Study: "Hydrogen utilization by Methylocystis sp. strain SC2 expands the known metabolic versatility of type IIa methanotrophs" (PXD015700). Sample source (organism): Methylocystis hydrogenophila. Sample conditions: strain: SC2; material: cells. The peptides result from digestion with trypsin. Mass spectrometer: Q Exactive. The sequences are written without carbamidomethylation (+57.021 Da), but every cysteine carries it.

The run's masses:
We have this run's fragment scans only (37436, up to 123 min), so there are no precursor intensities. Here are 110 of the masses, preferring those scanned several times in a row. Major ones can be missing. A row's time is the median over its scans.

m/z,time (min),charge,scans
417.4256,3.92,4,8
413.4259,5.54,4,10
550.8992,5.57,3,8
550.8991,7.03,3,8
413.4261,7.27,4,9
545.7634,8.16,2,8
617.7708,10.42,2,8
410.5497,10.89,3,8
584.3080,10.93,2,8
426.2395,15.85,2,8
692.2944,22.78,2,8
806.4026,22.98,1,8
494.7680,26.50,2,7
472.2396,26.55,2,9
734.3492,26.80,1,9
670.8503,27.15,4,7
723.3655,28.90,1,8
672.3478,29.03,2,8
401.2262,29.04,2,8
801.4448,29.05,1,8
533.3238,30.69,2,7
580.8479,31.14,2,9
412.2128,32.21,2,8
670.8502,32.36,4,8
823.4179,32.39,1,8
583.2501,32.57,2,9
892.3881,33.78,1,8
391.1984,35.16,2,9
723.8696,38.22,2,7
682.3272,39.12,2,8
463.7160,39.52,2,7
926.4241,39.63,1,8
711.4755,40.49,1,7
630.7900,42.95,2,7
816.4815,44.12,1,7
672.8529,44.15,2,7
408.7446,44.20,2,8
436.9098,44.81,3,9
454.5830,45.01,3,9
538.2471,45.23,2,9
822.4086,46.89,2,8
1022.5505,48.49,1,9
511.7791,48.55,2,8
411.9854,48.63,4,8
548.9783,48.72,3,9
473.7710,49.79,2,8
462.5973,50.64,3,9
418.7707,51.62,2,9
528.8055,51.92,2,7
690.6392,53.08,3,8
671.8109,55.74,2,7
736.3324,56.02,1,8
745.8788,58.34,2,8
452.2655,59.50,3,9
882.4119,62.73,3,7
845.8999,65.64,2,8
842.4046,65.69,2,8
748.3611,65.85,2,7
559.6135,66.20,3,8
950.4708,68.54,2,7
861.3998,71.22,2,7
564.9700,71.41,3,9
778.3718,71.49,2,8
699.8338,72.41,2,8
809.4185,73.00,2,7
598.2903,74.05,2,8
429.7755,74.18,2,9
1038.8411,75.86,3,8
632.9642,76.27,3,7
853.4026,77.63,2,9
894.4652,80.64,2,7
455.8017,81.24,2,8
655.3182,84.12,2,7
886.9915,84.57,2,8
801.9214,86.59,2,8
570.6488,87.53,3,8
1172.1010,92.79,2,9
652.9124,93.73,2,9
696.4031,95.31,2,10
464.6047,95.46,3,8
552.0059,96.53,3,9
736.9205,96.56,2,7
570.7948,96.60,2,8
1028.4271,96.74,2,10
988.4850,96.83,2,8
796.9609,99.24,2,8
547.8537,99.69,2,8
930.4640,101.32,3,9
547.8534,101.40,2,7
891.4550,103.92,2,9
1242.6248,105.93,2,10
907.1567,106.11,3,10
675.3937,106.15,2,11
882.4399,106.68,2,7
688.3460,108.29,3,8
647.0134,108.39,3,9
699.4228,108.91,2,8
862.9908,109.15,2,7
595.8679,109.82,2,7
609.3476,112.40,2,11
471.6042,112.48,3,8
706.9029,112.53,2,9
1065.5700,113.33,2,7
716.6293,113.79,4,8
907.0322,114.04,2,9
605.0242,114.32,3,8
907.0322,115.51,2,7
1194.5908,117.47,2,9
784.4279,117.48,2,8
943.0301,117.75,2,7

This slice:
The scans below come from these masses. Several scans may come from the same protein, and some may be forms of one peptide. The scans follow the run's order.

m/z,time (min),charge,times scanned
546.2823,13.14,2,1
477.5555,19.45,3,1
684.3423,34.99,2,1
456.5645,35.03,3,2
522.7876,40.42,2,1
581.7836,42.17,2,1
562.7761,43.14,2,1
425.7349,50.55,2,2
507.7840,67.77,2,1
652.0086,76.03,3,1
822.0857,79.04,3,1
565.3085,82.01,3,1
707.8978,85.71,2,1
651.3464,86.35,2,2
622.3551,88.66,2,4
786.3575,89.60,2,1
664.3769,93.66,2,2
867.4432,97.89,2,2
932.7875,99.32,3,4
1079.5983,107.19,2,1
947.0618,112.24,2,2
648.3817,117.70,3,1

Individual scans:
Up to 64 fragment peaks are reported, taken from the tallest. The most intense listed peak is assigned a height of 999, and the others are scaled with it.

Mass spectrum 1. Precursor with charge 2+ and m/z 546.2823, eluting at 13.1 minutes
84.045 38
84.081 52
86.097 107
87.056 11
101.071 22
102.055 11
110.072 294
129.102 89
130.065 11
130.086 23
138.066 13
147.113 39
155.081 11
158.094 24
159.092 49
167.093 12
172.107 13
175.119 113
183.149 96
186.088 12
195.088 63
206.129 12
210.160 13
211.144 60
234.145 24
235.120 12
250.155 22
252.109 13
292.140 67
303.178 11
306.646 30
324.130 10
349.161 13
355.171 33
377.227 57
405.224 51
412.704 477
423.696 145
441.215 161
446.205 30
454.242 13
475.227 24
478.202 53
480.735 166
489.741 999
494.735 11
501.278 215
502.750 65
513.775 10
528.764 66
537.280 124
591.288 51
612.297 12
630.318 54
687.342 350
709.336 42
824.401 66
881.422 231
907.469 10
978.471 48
Ranked matches:
#1 LPGHGEPTQR 99%
Annotation: y(1) at 175.119; y(2) at 303.178; y(4) at 501.278; y(5) at 630.318; y(6) at 687.342; y(7) at 824.401; y(7)^2 at 412.704; y(8) at 881.422; y(8)^2 at 441.215; y(9) at 978.471; y(9)^2 at 489.741; b(2) at 211.144; b(4) at 405.224; b(6) at 591.288; y(1)-NH3 at 158.094; y(9)-H2O^2 at 480.735; b(3)-H2O at 250.155; a(2) at 183.149; a(4) at 377.227; prec-H2O^2 at 537.280; int PG at 155.081; int GH-CO at 167.093; int GH at 195.088; int GHG at 252.109; int PGH at 292.140; int HGE at 324.130; int PGHG at 349.161; int PGHGE at 478.202; E-H2O immonium at 84.045; L/I immonium at 86.097; Q immonium at 101.071; E immonium at 102.055; H immonium at 110.072

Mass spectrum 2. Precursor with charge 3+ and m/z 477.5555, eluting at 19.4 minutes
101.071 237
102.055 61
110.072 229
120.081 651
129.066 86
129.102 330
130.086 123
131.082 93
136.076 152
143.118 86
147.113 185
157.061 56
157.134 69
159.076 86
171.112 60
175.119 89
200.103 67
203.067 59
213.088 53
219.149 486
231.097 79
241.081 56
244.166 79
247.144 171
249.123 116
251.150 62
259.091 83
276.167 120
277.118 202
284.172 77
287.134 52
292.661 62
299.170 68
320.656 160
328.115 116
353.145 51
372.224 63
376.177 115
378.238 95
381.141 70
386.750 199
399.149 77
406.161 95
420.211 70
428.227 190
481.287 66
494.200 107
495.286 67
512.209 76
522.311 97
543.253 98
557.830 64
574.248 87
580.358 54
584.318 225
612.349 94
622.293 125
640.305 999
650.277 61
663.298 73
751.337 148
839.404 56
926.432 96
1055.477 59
Ranked matches:
#1 VFEESAQPDGSHK 99%
Annotation: y(1) at 147.113; y(2) at 284.172; y(4) at 428.227; y(5) at 543.253; y(6) at 640.305; y(6)^2 at 320.656; y(8) at 839.404; y(9) at 926.432; y(10) at 1055.477; b(2) at 247.144; b(6) at 663.298; y(1)-H2O at 129.102; y(1)-NH3 at 130.086; y(6)-H2O at 622.293; y(7)-NH3 at 751.337; b(5)-H2O at 574.248; a(2) at 219.149; int SA-CO at 131.082; int SA at 159.076; int AQ at 200.103; int PD at 213.088; int EE-CO at 231.097; int EE-H2O at 241.081; int FE-CO at 249.123; int EE at 259.091; int FE at 277.118; int SAQ at 287.134; int FEE at 406.161; int PDGSH at 494.200; Q immonium at 101.071; E immonium at 102.055; H immonium at 110.072; F immonium at 120.081

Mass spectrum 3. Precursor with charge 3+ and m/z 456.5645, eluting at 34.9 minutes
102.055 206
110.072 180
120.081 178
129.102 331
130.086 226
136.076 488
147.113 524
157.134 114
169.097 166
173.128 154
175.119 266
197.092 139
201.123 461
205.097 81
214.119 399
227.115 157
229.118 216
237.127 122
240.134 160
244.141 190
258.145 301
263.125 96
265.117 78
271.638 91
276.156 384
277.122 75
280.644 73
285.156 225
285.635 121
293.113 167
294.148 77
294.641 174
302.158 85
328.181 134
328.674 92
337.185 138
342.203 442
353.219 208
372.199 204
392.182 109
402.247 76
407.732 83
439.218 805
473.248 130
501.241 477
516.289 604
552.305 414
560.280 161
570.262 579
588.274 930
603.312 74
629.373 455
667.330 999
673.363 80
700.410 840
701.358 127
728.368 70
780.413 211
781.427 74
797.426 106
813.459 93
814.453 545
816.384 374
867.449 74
Ranked matches:
#1 SRQESLDIYEK 99%
Annotation: y(1) at 147.113; y(2) at 276.156; y(3) at 439.218; y(4) at 552.305; y(5) at 667.330; y(6) at 780.413; y(7) at 867.449; b(2) at 244.141; b(3) at 372.199; b(4) at 501.241; b(5) at 588.274; b(5)^2 at 294.641; b(6) at 701.358; b(7) at 816.384; y(1)-H2O at 129.102; y(1)-NH3 at 130.086; y(2)-H2O at 258.145; b(2)-NH3 at 227.115; b(5)-H2O at 570.262; b(5)-H2O^2 at 285.635; a(4) at 473.248; a(5) at 560.280; a(6) at 673.363; int SL-CO at 173.128; int SL at 201.123; int LD at 229.118; int YE-CO at 265.117; int YE at 293.113; int LDI at 342.203; int DIY at 392.182; E immonium at 102.055; Y immonium at 136.076
Looks chimeric with: VNALNNIR (2+, m/z 457.26): y(1) at 175.119; b(2) at 214.119; b(3) at 285.156; y(3) at 402.247; y(4) at 516.289; y(5) at 629.373; y(6) at 700.410; y(7) at 814.453

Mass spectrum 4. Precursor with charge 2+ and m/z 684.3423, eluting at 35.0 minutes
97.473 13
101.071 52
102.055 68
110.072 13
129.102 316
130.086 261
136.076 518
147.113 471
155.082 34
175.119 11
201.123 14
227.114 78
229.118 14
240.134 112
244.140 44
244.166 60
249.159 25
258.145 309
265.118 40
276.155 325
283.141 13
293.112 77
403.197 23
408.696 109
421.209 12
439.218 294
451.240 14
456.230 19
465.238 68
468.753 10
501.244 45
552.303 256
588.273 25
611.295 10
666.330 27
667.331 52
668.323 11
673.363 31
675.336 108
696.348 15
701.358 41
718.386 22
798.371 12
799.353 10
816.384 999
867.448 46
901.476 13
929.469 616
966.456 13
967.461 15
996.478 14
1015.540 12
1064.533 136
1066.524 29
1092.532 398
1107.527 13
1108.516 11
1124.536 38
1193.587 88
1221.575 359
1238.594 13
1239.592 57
Same neutral mass as scan 3, in a different charge state and at about the same time. The peaks in common include scan 3's b(6), b(7), y(1), y(2), y(3), y(4), y(5) and y(7).
Ranked matches:
#1 SRQESLDIYEK 99%
Annotation: y(1) at 147.113; y(2) at 276.155; y(3) at 439.218; y(4) at 552.303; y(5) at 667.331; y(7) at 867.448; y(9) at 1124.536; b(2) at 244.140; b(4) at 501.244; b(5) at 588.273; b(6) at 701.358; b(7) at 816.384; b(7)^2 at 408.696; b(8) at 929.469; b(8)^2 at 465.238; b(9) at 1092.532; b(10) at 1221.575; b(10)^2 at 611.295; y(1)-H2O at 129.102; y(1)-NH3 at 130.086; y(2)-H2O at 258.145; y(3)-H2O at 421.209; y(9)-NH3 at 1107.527; b(2)-NH3 at 227.114; b(7)-H2O at 798.371; b(7)-NH3 at 799.353; b(8)-H2O^2 at 456.230; a(6) at 673.363; a(8) at 901.476; a(9) at 1064.533; a(10) at 1193.587; prec-H2O^2 at 675.336; int SL at 201.123; int LD at 229.118; int YE-CO at 265.118; int YE at 293.112; Q immonium at 101.071; E immonium at 102.055; Y immonium at 136.076

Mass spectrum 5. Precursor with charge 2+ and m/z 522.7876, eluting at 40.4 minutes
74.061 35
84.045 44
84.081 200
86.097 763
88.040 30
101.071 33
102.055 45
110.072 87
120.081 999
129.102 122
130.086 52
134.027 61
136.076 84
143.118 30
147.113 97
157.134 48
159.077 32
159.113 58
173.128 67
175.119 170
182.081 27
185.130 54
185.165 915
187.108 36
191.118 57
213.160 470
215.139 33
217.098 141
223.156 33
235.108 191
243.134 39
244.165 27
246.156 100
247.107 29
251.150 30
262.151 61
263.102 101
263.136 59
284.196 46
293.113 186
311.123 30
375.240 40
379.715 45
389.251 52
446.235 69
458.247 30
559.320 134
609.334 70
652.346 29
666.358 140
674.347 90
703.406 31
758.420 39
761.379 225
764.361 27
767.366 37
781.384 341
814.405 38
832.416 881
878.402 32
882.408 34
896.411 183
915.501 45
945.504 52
Ranked matches:
#1 VIASDLAEAR 99%
Annotation: y(1) at 175.119; y(2) at 246.156; y(4) at 446.235; y(5) at 559.320; y(6) at 674.347; y(7) at 761.379; y(8) at 832.416; y(9) at 945.504; b(2) at 213.160; b(3) at 284.196; y(8)-H2O at 814.405; a(2) at 185.165; int IA-CO at 157.134; int AS at 159.077; int IA at 185.130; E-H2O immonium at 84.045; L/I immonium at 86.097; D immonium at 88.040; E immonium at 102.055

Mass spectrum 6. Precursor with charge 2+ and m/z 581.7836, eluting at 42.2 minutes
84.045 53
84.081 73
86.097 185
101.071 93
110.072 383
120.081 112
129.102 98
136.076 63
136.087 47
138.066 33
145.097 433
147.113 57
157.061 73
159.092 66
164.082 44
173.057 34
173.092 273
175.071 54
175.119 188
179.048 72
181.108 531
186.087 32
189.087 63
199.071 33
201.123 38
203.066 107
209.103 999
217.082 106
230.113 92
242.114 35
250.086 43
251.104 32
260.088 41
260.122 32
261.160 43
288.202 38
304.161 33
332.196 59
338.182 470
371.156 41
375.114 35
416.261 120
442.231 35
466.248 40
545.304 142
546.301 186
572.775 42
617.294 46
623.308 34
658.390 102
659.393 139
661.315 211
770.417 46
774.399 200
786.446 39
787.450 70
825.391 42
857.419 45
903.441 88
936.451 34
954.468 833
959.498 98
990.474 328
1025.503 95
Ranked matches:
#1 HAPSFAVDYR 99%
Annotation: y(1) at 175.119; y(2) at 338.182; y(7) at 857.419; y(8) at 954.468; y(9) at 1025.503; b(2) at 209.103; b(8) at 825.391; y(8)-H2O at 936.451; a(2) at 181.108; prec-H2O^2 at 572.775; int PSFAVD at 617.294; H immonium at 110.072; F immonium at 120.081; Y immonium at 136.076

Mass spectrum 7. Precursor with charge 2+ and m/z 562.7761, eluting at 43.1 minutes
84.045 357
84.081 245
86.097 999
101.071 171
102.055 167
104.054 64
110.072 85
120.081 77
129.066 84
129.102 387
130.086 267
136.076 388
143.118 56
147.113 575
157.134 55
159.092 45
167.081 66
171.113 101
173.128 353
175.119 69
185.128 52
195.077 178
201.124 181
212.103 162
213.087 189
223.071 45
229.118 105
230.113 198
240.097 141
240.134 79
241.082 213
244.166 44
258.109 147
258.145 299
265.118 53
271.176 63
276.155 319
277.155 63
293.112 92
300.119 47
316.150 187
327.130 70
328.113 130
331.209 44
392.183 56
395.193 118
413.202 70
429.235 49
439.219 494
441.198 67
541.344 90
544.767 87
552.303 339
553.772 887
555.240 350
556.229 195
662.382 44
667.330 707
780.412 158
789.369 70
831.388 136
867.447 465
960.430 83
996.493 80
Relative to scan 4, this peptide measures about 243.13 Da lighter. The peaks in common include scan 4's y(1), y(2), y(3), y(4), y(5) and y(7). Shifted by that mass: scan 4's b(4) to 258.109 (b(2) here).
Ranked matches:
#1 QESLDIYEK 99%
Annotation: y(1) at 147.113; y(2) at 276.155; y(3) at 439.219; y(4) at 552.303; y(5) at 667.330; y(6) at 780.412; y(7) at 867.447; y(8) at 996.493; b(2) at 258.109; y(1)-H2O at 129.102; y(1)-NH3 at 130.086; y(2)-H2O at 258.145; b(2)-H2O at 240.097; b(2)-NH3 at 241.082; b(3)-H2O at 327.130; b(3)-NH3 at 328.113; b(4)-NH3 at 441.198; b(5)-H2O at 555.240; b(5)-NH3 at 556.229; b(7)-H2O at 831.388; b(8)-H2O at 960.430; a(1) at 101.071; a(2) at 230.113; prec-H2O^2 at 553.772; int SL-CO at 173.128; int SL at 201.124; int LD at 229.118; int YE-CO at 265.118; int IY at 277.155; int YE at 293.112; int SLD at 316.150; int DIY at 392.183; int SLDI at 429.235; E-H2O immonium at 84.045; K-NH3 immonium at 84.081; L/I immonium at 86.097; E immonium at 102.055; Y immonium at 136.076

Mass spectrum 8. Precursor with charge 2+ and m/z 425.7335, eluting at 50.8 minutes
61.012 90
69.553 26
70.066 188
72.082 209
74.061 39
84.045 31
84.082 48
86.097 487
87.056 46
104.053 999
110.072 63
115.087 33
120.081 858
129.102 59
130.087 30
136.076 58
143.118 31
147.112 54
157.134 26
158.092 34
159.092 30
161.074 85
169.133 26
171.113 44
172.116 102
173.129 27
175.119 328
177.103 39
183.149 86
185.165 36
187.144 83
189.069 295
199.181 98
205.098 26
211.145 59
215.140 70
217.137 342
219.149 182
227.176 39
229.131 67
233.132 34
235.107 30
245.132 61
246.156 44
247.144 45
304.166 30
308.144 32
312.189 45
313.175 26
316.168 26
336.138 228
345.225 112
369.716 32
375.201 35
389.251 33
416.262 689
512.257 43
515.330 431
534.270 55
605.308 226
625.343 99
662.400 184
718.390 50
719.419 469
Ranked matches:
#1 MGFVAVAR 99%
Annotation: y(1) at 175.119; y(2) at 246.156; y(3) at 345.225; y(4) at 416.262; y(5) at 515.330; y(6) at 662.400; y(7) at 719.419; b(2) at 189.069; b(3) at 336.138; b(6) at 605.308; y(1)-NH3 at 158.092; y(2)-NH3 at 229.131; a(2) at 161.074; a(3) at 308.144; int VA-CO at 143.118; int VA at 171.113; int GF-CO at 177.103; int GF at 205.098; int FV-CO at 219.149; int FV at 247.144; int GFV at 304.166; int GFVA at 375.201; V immonium at 72.082; M immonium at 104.053; F immonium at 120.081

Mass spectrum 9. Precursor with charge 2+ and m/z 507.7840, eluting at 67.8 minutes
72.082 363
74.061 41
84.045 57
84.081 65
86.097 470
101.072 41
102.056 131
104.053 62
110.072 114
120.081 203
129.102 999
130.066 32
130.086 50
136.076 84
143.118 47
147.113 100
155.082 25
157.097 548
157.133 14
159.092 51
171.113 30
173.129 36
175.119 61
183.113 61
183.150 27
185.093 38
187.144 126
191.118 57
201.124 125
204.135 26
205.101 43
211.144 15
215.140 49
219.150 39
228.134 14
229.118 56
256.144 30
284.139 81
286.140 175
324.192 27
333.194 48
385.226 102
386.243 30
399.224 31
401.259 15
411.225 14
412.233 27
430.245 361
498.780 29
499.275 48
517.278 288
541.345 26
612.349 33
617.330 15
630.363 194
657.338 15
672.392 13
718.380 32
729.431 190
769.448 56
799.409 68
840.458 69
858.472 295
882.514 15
Ranked matches:
#1 GVEVLSPWK 99%
Annotation: y(1) at 147.113; y(2) at 333.194; y(3) at 430.245; y(4) at 517.278; y(5) at 630.363; y(6) at 729.431; y(7) at 858.472; b(2) at 157.097; b(3) at 286.140; y(1)-NH3 at 130.086; y(3)-H2O at 412.233; y(5)-H2O at 612.349; y(7)-H2O at 840.458; a(2) at 129.102; prec-H2O^2 at 498.780; prec-NH3^2 at 499.275; int LS-CO at 173.129; int LS-H2O at 183.113; int SP at 185.093; int LS at 201.124; int VE at 229.118; int PW-CO at 256.144; int PW at 284.139; V immonium at 72.082; E-H2O immonium at 84.045; K-NH3 immonium at 84.081; L/I immonium at 86.097; E immonium at 102.056; W immonium at 159.092

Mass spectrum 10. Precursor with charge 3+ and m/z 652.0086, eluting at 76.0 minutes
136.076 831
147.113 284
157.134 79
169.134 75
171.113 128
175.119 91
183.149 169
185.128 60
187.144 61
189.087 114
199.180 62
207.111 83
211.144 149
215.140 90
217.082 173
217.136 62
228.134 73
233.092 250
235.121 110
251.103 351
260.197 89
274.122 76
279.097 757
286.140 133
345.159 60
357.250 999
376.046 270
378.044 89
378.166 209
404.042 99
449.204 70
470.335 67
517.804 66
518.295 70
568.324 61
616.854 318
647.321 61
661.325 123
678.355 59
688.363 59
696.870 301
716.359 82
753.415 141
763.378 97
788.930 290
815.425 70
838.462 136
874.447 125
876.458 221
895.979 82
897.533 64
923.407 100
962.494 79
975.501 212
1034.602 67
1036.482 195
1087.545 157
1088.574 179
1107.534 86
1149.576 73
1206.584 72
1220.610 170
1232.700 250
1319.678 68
Ranked matches:
#1 YDVALCPTHDQALIPIK 99%
Annotation: y(1) at 147.113; y(2) at 260.197; y(3) at 357.250; y(4) at 470.335; y(8) at 897.533; y(9) at 1034.602; y(9)^2 at 517.804; y(10)^2 at 568.324; y(11) at 1232.700; y(11)^2 at 616.854; y(12)^2 at 696.870; y(13)^2 at 753.415; y(14)^2 at 788.930; y(15)^2 at 838.462; y(16)^2 at 895.979; b(2) at 279.097; b(3) at 378.166; b(4) at 449.204; a(2) at 251.103; int AL-CO at 157.134; int VA at 171.113; int IP-CO at 183.149; int AL at 185.128; int IP at 211.144; int LC at 274.122; int DVA at 286.140; int ALC at 345.159; Y immonium at 136.076
Looks chimeric with: VGALFVTVDPER (2+, m/z 651.85): y(1) at 175.119; b(3) at 228.134; y(6) at 716.359; y(7) at 815.425; y(8) at 962.494

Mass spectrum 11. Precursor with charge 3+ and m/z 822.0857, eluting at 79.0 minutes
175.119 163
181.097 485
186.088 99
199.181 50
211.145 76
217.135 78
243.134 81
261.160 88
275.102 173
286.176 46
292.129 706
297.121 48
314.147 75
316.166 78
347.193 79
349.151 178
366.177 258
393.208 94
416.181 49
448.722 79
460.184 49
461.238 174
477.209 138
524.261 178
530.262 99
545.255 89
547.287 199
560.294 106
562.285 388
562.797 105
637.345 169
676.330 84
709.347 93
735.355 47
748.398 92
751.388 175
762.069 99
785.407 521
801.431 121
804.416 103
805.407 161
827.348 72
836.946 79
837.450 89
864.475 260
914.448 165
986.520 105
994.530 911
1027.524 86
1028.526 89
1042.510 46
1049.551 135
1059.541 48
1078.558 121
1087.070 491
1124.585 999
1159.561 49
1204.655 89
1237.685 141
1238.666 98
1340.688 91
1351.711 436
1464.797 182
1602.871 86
Ranked matches:
#1 YQGQPFAAHINLPIEPQHFTR 99%
Annotation: y(1) at 175.119; y(4) at 560.294; y(6) at 785.407; y(6)^2 at 393.208; y(7) at 914.448; y(8) at 1027.524; y(9) at 1124.585; y(9)^2 at 562.797; y(11) at 1351.711; y(12) at 1464.797; y(13)^2 at 801.431; y(14)^2 at 836.946; y(17)^2 at 994.530; y(19)^2 at 1087.070; b(2) at 292.129; b(3) at 349.151; b(4) at 477.209; y(7)-H2O^2 at 448.722; y(18)-H2O^2 at 1049.551; y(19)-NH3^2 at 1078.558; b(2)-NH3 at 275.102; b(4)-NH3 at 460.184; int QG at 186.088; int LP at 211.145; int IE at 243.134; int QGQ at 314.147; int PFA at 316.166; int PFAAH at 524.261; int PFAAHI at 637.345; y(14)^2 M+1 at 837.450; y(8) M+1 at 1028.526

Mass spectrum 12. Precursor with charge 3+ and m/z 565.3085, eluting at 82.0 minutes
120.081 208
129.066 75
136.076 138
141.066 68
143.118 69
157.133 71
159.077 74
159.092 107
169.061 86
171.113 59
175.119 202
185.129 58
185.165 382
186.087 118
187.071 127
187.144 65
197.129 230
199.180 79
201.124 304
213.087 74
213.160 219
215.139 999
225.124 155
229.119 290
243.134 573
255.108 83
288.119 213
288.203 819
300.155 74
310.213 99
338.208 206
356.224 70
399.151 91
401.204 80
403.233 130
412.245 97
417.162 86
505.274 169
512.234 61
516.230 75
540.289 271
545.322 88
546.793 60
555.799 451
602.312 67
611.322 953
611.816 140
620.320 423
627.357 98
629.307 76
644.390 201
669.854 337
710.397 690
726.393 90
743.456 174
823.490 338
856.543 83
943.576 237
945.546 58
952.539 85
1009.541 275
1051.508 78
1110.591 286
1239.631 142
Ranked matches:
#1 ELIVETGEIVAHDLR 99%
Annotation: y(1) at 175.119; y(2) at 288.203; y(3) at 403.233; y(4) at 540.289; y(5) at 611.322; y(6) at 710.397; y(7) at 823.490; y(7)^2 at 412.245; y(9) at 1009.541; y(9)^2 at 505.274; y(10) at 1110.591; y(10)^2 at 555.799; y(11) at 1239.631; y(11)^2 at 620.320; y(12)^2 at 669.854; y(13)^2 at 726.393; b(2) at 243.134; b(3) at 356.224; y(10)-H2O^2 at 546.793; y(11)-NH3^2 at 611.816; b(2)-H2O at 225.124; b(3)-H2O at 338.208; a(2) at 215.139; int TG-H2O at 141.066; int VA-CO at 143.118; int TG at 159.077; int GE-H2O at 169.061; int VA at 171.113; int IV-CO at 185.165; int GE at 187.071; int VE-CO at 201.124; int IV at 213.160; int VE at 229.119; int ETG at 288.119; int GEI at 300.155; int TGEI at 401.204; int ETGE at 417.162

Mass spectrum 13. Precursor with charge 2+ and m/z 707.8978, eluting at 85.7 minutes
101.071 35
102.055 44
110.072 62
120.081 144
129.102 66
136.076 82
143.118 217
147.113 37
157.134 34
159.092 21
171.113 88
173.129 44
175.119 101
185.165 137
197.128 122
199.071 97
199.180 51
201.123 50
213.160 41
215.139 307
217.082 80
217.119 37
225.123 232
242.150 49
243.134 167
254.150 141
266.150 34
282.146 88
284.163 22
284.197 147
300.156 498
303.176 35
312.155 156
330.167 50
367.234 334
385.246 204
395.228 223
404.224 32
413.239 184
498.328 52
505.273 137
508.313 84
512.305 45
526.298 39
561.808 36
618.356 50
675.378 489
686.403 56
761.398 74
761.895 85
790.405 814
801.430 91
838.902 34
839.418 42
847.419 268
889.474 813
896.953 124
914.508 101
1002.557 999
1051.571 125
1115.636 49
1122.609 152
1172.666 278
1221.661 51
Ranked matches:
#1 ELGILVDGLTTGAR 99%
Annotation: y(1) at 175.119; y(3) at 303.176; y(4) at 404.224; y(5) at 505.273; y(6) at 618.356; y(7) at 675.378; y(8) at 790.405; y(9) at 889.474; y(10) at 1002.557; y(11) at 1115.636; y(12) at 1172.666; b(2) at 243.134; b(3) at 300.156; b(4) at 413.239; b(2)-H2O at 225.123; b(3)-H2O at 282.146; b(4)-H2O at 395.228; b(5)-H2O at 508.313; a(1) at 102.055; a(2) at 215.139; a(4) at 385.246; int LG-CO at 143.118; int LG at 171.113; int LV-CO at 185.165; int LV at 213.160; int LGI at 284.197

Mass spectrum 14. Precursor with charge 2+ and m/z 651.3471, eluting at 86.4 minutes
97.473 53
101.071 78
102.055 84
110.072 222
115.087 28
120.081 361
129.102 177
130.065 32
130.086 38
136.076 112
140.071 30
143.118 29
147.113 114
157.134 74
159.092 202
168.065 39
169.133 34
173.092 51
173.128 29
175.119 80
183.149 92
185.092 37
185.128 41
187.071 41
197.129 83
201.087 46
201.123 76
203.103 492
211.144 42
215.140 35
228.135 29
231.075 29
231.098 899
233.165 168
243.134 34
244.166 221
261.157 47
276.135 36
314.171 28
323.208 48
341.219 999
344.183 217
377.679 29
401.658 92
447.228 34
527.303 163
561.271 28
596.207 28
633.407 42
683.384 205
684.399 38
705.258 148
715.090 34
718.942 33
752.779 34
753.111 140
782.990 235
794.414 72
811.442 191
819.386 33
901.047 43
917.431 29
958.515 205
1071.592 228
Ranked matches:
#1 TELFQGVWPPK 99%
Annotation: y(1) at 147.113; y(2) at 244.166; y(3) at 341.219; y(4) at 527.303; y(6) at 683.384; y(7) at 811.442; y(8) at 958.515; y(9) at 1071.592; b(2) at 231.098; b(3) at 344.183; y(1)-H2O at 129.102; y(1)-NH3 at 130.086; y(3)-H2O at 323.208; y(7)-NH3 at 794.414; a(2) at 203.103; int EL-CO at 215.140; int EL at 243.134; int FQ at 276.135; Q immonium at 101.071; E immonium at 102.055; F immonium at 120.081; W immonium at 159.092

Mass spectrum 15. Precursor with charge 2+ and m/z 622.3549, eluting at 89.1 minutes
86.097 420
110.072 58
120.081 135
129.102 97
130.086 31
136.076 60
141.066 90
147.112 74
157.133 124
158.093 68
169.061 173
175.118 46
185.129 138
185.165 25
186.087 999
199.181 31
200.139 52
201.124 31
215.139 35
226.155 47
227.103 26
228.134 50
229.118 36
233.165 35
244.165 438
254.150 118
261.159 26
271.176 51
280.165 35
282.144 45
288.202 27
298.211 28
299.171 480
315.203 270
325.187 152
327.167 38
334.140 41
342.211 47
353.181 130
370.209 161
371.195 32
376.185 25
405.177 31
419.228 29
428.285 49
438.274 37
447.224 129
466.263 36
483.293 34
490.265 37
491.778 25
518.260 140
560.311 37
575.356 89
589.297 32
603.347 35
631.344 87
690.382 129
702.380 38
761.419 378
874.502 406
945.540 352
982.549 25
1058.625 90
Ranked matches: no confident match

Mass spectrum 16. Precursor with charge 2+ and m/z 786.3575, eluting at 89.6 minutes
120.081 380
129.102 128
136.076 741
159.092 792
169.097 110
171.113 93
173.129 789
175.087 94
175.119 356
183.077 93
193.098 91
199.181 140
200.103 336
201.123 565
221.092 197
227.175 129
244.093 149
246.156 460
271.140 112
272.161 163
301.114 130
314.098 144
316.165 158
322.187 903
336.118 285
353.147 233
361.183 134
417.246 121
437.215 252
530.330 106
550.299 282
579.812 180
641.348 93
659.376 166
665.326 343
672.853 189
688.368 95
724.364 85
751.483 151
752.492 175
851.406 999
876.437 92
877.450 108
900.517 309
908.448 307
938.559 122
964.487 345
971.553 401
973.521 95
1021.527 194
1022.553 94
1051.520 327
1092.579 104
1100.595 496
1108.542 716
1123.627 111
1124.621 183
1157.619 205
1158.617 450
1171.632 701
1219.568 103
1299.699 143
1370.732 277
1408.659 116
Ranked matches:
#1 YGDQGSIWDIDFR 99%
Annotation: y(1) at 175.119; y(2) at 322.187; y(3) at 437.215; y(4) at 550.299; y(5) at 665.326; y(6) at 851.406; y(7) at 964.487; y(8) at 1051.520; y(9) at 1108.542; y(12) at 1408.659; b(2) at 221.092; b(3) at 336.118; y(10)-NH3 at 1219.568; a(2) at 193.098; int SI-CO at 173.129; int SI at 201.123; int DQ at 244.093; int GDQ at 301.114; F immonium at 120.081; Y immonium at 136.076; W immonium at 159.092

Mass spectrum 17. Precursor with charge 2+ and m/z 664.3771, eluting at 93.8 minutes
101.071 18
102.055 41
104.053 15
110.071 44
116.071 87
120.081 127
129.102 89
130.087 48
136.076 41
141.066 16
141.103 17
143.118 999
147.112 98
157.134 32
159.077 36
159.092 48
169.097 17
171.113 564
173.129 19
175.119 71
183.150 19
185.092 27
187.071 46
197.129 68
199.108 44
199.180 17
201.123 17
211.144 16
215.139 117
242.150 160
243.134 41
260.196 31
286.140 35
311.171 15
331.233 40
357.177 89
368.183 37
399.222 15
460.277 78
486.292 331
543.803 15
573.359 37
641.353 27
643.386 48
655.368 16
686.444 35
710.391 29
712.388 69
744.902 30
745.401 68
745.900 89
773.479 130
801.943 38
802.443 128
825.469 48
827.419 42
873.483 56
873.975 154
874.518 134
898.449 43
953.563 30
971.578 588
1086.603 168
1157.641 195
Ranked matches:
#1 GIADPTSLIEAIK 99%
Annotation: y(1) at 147.112; y(2) at 260.196; y(3) at 331.233; y(4) at 460.277; y(5) at 573.359; y(6) at 686.444; y(7) at 773.479; y(8) at 874.518; y(9) at 971.578; y(9)^2 at 486.292; y(10) at 1086.603; y(10)^2 at 543.803; y(11) at 1157.641; b(2) at 171.113; b(3) at 242.150; b(4) at 357.177; y(1)-H2O at 129.102; y(1)-NH3 at 130.087; y(9)-H2O at 953.563; a(2) at 143.118; prec-H2O^2 at 655.368; int AD-CO at 159.077; int SL-CO at 173.129; int AD at 187.071; int PT at 199.108; int SL at 201.123; int IE-CO at 215.139; int IE at 243.134; int PTS at 286.140; int PTSL at 399.222; int PTSLIE at 641.353; E immonium at 102.055

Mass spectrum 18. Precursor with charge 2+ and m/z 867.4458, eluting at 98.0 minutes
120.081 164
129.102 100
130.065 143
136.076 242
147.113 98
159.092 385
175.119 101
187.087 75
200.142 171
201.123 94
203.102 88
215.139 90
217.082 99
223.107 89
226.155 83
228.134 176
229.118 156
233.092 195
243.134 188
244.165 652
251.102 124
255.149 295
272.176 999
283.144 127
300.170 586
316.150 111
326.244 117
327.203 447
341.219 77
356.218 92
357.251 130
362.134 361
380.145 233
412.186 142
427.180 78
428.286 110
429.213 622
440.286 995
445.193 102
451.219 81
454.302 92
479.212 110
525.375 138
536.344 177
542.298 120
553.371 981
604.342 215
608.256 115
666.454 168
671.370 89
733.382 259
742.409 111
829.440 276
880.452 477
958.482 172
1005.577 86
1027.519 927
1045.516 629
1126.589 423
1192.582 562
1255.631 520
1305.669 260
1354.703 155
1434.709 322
Ranked matches:
#1 WLELFSESANEALPK 90%
Annotation: y(1) at 147.113; y(2) at 244.165; y(3) at 357.251; y(4) at 428.286; y(6) at 671.370; y(7) at 742.409; y(8) at 829.440; y(9) at 958.482; y(10) at 1045.516; y(11) at 1192.582; y(12) at 1305.669; y(13) at 1434.709; b(2) at 300.170; b(3) at 429.213; b(4) at 542.298; y(1)-H2O at 129.102; y(2)-H2O at 226.155; a(2) at 272.176; int LE-CO at 215.139; int SE at 217.082; int LE at 243.134; int LEL at 356.218; F immonium at 120.081; W immonium at 159.092

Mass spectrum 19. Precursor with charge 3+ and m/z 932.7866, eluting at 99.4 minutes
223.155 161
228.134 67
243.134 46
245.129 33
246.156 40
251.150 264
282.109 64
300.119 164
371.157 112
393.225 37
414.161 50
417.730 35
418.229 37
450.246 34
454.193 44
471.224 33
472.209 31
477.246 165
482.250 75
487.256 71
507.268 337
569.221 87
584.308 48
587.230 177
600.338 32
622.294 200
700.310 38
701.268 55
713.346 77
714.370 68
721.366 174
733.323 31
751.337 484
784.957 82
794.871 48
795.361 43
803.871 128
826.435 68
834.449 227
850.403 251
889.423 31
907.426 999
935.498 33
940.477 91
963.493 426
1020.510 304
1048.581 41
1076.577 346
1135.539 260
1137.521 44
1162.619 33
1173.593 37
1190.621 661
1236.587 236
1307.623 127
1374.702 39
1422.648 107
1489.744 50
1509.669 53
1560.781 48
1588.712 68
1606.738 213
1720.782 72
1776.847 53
Ranked matches: not identified

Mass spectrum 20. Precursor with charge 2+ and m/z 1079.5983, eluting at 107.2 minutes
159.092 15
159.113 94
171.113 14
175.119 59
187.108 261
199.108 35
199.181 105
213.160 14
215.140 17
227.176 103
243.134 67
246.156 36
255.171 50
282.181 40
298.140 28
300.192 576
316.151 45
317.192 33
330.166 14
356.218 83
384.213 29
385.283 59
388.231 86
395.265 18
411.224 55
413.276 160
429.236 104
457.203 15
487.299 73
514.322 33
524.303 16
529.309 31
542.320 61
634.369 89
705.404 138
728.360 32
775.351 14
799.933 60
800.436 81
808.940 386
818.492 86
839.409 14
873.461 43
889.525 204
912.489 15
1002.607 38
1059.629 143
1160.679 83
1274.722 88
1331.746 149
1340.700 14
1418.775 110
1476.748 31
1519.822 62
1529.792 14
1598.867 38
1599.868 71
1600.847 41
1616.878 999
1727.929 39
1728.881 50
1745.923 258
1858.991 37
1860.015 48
Ranked matches: no reliable match

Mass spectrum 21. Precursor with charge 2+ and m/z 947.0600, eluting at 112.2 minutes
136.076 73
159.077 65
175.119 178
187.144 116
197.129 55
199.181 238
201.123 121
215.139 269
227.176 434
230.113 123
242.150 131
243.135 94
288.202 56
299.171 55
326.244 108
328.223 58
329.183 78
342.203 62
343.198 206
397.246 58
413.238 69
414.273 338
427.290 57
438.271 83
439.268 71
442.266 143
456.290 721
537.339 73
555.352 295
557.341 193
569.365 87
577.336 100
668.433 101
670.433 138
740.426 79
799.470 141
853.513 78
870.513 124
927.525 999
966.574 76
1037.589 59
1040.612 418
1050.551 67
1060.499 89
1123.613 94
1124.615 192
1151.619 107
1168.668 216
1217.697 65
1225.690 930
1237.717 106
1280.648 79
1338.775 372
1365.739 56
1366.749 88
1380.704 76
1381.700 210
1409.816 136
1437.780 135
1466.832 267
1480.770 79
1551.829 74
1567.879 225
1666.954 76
Ranked matches:
#1 ILVTGALGQIGAELTPALR 99%
Annotation: y(1) at 175.119; y(2) at 288.202; y(4) at 456.290; y(5) at 557.341; y(6) at 670.433; y(7) at 799.470; y(8) at 870.513; y(9) at 927.525; y(10) at 1040.612; y(11) at 1168.668; y(12) at 1225.690; y(13) at 1338.775; y(14) at 1409.816; y(15) at 1466.832; y(16) at 1567.879; y(17) at 1666.954; b(2) at 227.176; b(3) at 326.244; b(4) at 427.290; b(6) at 555.352; b(7) at 668.433; b(9) at 853.513; y(4)-NH3 at 439.268; b(6)-H2O at 537.339; a(2) at 199.181; int TG at 159.077; int LT-CO at 187.144; int LT-H2O at 197.129; int VT at 201.123; int LT at 215.139; int TGA at 230.113; int QI at 242.150; int EL at 243.135; int LGQ at 299.171; int VTGA at 329.183; int TGAL at 343.198

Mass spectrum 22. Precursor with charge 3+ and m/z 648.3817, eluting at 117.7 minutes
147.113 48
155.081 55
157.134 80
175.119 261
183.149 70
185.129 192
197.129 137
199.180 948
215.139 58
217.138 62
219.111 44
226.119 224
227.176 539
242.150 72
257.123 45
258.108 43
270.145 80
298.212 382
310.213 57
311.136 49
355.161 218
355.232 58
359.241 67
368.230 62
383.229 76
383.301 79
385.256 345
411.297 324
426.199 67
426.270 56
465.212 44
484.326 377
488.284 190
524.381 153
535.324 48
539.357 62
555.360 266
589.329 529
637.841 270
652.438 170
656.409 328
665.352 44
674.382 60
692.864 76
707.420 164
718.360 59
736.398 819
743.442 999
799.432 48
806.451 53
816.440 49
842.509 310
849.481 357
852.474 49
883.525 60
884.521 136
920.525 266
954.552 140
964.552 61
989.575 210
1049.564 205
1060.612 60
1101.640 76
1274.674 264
Ranked matches:
#1 LLSSLLANAAFVSTAVPLR 99%
Annotation: y(1) at 175.119; y(3) at 385.256; y(4) at 484.326; y(5) at 555.360; y(6) at 656.409; y(7) at 743.442; y(8) at 842.509; y(9) at 989.575; y(10) at 1060.612; b(2) at 227.176; b(9) at 883.525; b(10) at 954.552; b(11) at 1101.640; y(3)-NH3 at 368.230; b(4)-H2O at 383.229; a(2) at 199.180; int LA-CO at 157.134; int LA at 185.129; int VP at 197.129; int AF at 219.111; int ANA at 257.123; int LLA at 298.212; int VPL at 310.213

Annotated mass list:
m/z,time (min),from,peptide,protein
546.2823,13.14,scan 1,LPGHGEPTQR,hppD
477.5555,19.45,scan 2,VFEESAQPDGSHK,Uncharacterized protein (A0ABX6ELA6)
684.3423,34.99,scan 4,SRQESLDIYEK,Aspartyl-tRNA amidotransferase subunit B (A0A9W6GWK4)
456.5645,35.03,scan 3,SRQESLDIYEK,Aspartyl-tRNA amidotransferase subunit B (A0A9W6GWK4)
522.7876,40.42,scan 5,VIASDLAEAR,NAD-dependent epimerase/dehydratase family protein (A0A3G8M3F2)
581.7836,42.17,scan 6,HAPSFAVDYR,NAD-dependent epimerase/dehydratase family protein (A0A3G8M3F2)
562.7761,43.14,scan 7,QESLDIYEK,Aspartyl-tRNA amidotransferase subunit B (A0A9W6GWK4)
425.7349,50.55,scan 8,MGFVAVAR,hppD
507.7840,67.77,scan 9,GVEVLSPWK,Cytochrome c oxidase subunit 3 (A0A9W6LTE6)
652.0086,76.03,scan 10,YDVALCPTHDQALIPIK,pdxA
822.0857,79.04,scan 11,YQGQPFAAHINLPIEPQHFTR,Group III truncated hemoglobin (A0A3G8M894)
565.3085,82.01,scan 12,ELIVETGEIVAHDLR,pdxA
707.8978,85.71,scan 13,ELGILVDGLTTGAR,hppD
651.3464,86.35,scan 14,TELFQGVWPPK,Cytochrome c oxidase subunit 3 (A0A9W6LTE6)
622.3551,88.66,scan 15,unassigned,-
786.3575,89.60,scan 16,YGDQGSIWDIDFR,hppD
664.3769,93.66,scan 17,GIADPTSLIEAIK,pdxA
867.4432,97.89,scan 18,WLELFSESANEALPK,Group III truncated hemoglobin (A0A3G8M894)
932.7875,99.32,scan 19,unassigned,-
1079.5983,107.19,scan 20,unassigned,-
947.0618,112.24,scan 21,ILVTGALGQIGAELTPALR,NAD-dependent epimerase/dehydratase family protein (A0A3G8M3F2)
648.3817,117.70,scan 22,LLSSLLANAAFVSTAVPLR,Fe2+-dependent dioxygenase (A0ABX6EH15)

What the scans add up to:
- Scans 1, 8, 13 and 16: 4 peptides of 4-hydroxyphenylpyruvate dioxygenase (hppD, A0A3G8M8X4, Methylocystis rosea). These scans cover residues 41-48, 138-150, 285-294 and 297-310 of its 365 residues.
- Scans 3, 4 and 7: 2 peptides of Aspartyl-tRNA amidotransferase subunit B (LMG27198_31660, A0A9W6GWK4, Methylocystis echinoides). These scans cover residues 67-77 of its 156 residues.
- Scans 5, 6 and 21: 3 peptides of NAD-dependent epimerase/dehydratase family protein (EHO51_01600, A0A3G8M3F2, Methylocystis rosea). These scans cover residues 4-22, 30-39 and 254-263 of its 330 residues.
- Scans 9 and 14: 2 peptides of Cytochrome c oxidase subunit 3 (LMG27198_34390, A0A9W6LTE6, Methylocystis echinoides). These scans cover residues 131-150 of its 296 residues.
- Scans 10, 12 and 17: 3 peptides of 4-hydroxythreonine-4-phosphate dehydrogenase (pdxA, A0ABX6EIH2, Methylocystis rosea). These scans cover residues 186-200, 265-281 and 314-326 of its 332 residues.
- Scans 11 and 18: 2 peptides of Group III truncated hemoglobin (EHO51_16520, A0A3G8M894, Methylocystis rosea). These scans cover residues 69-104 of its 141 residues.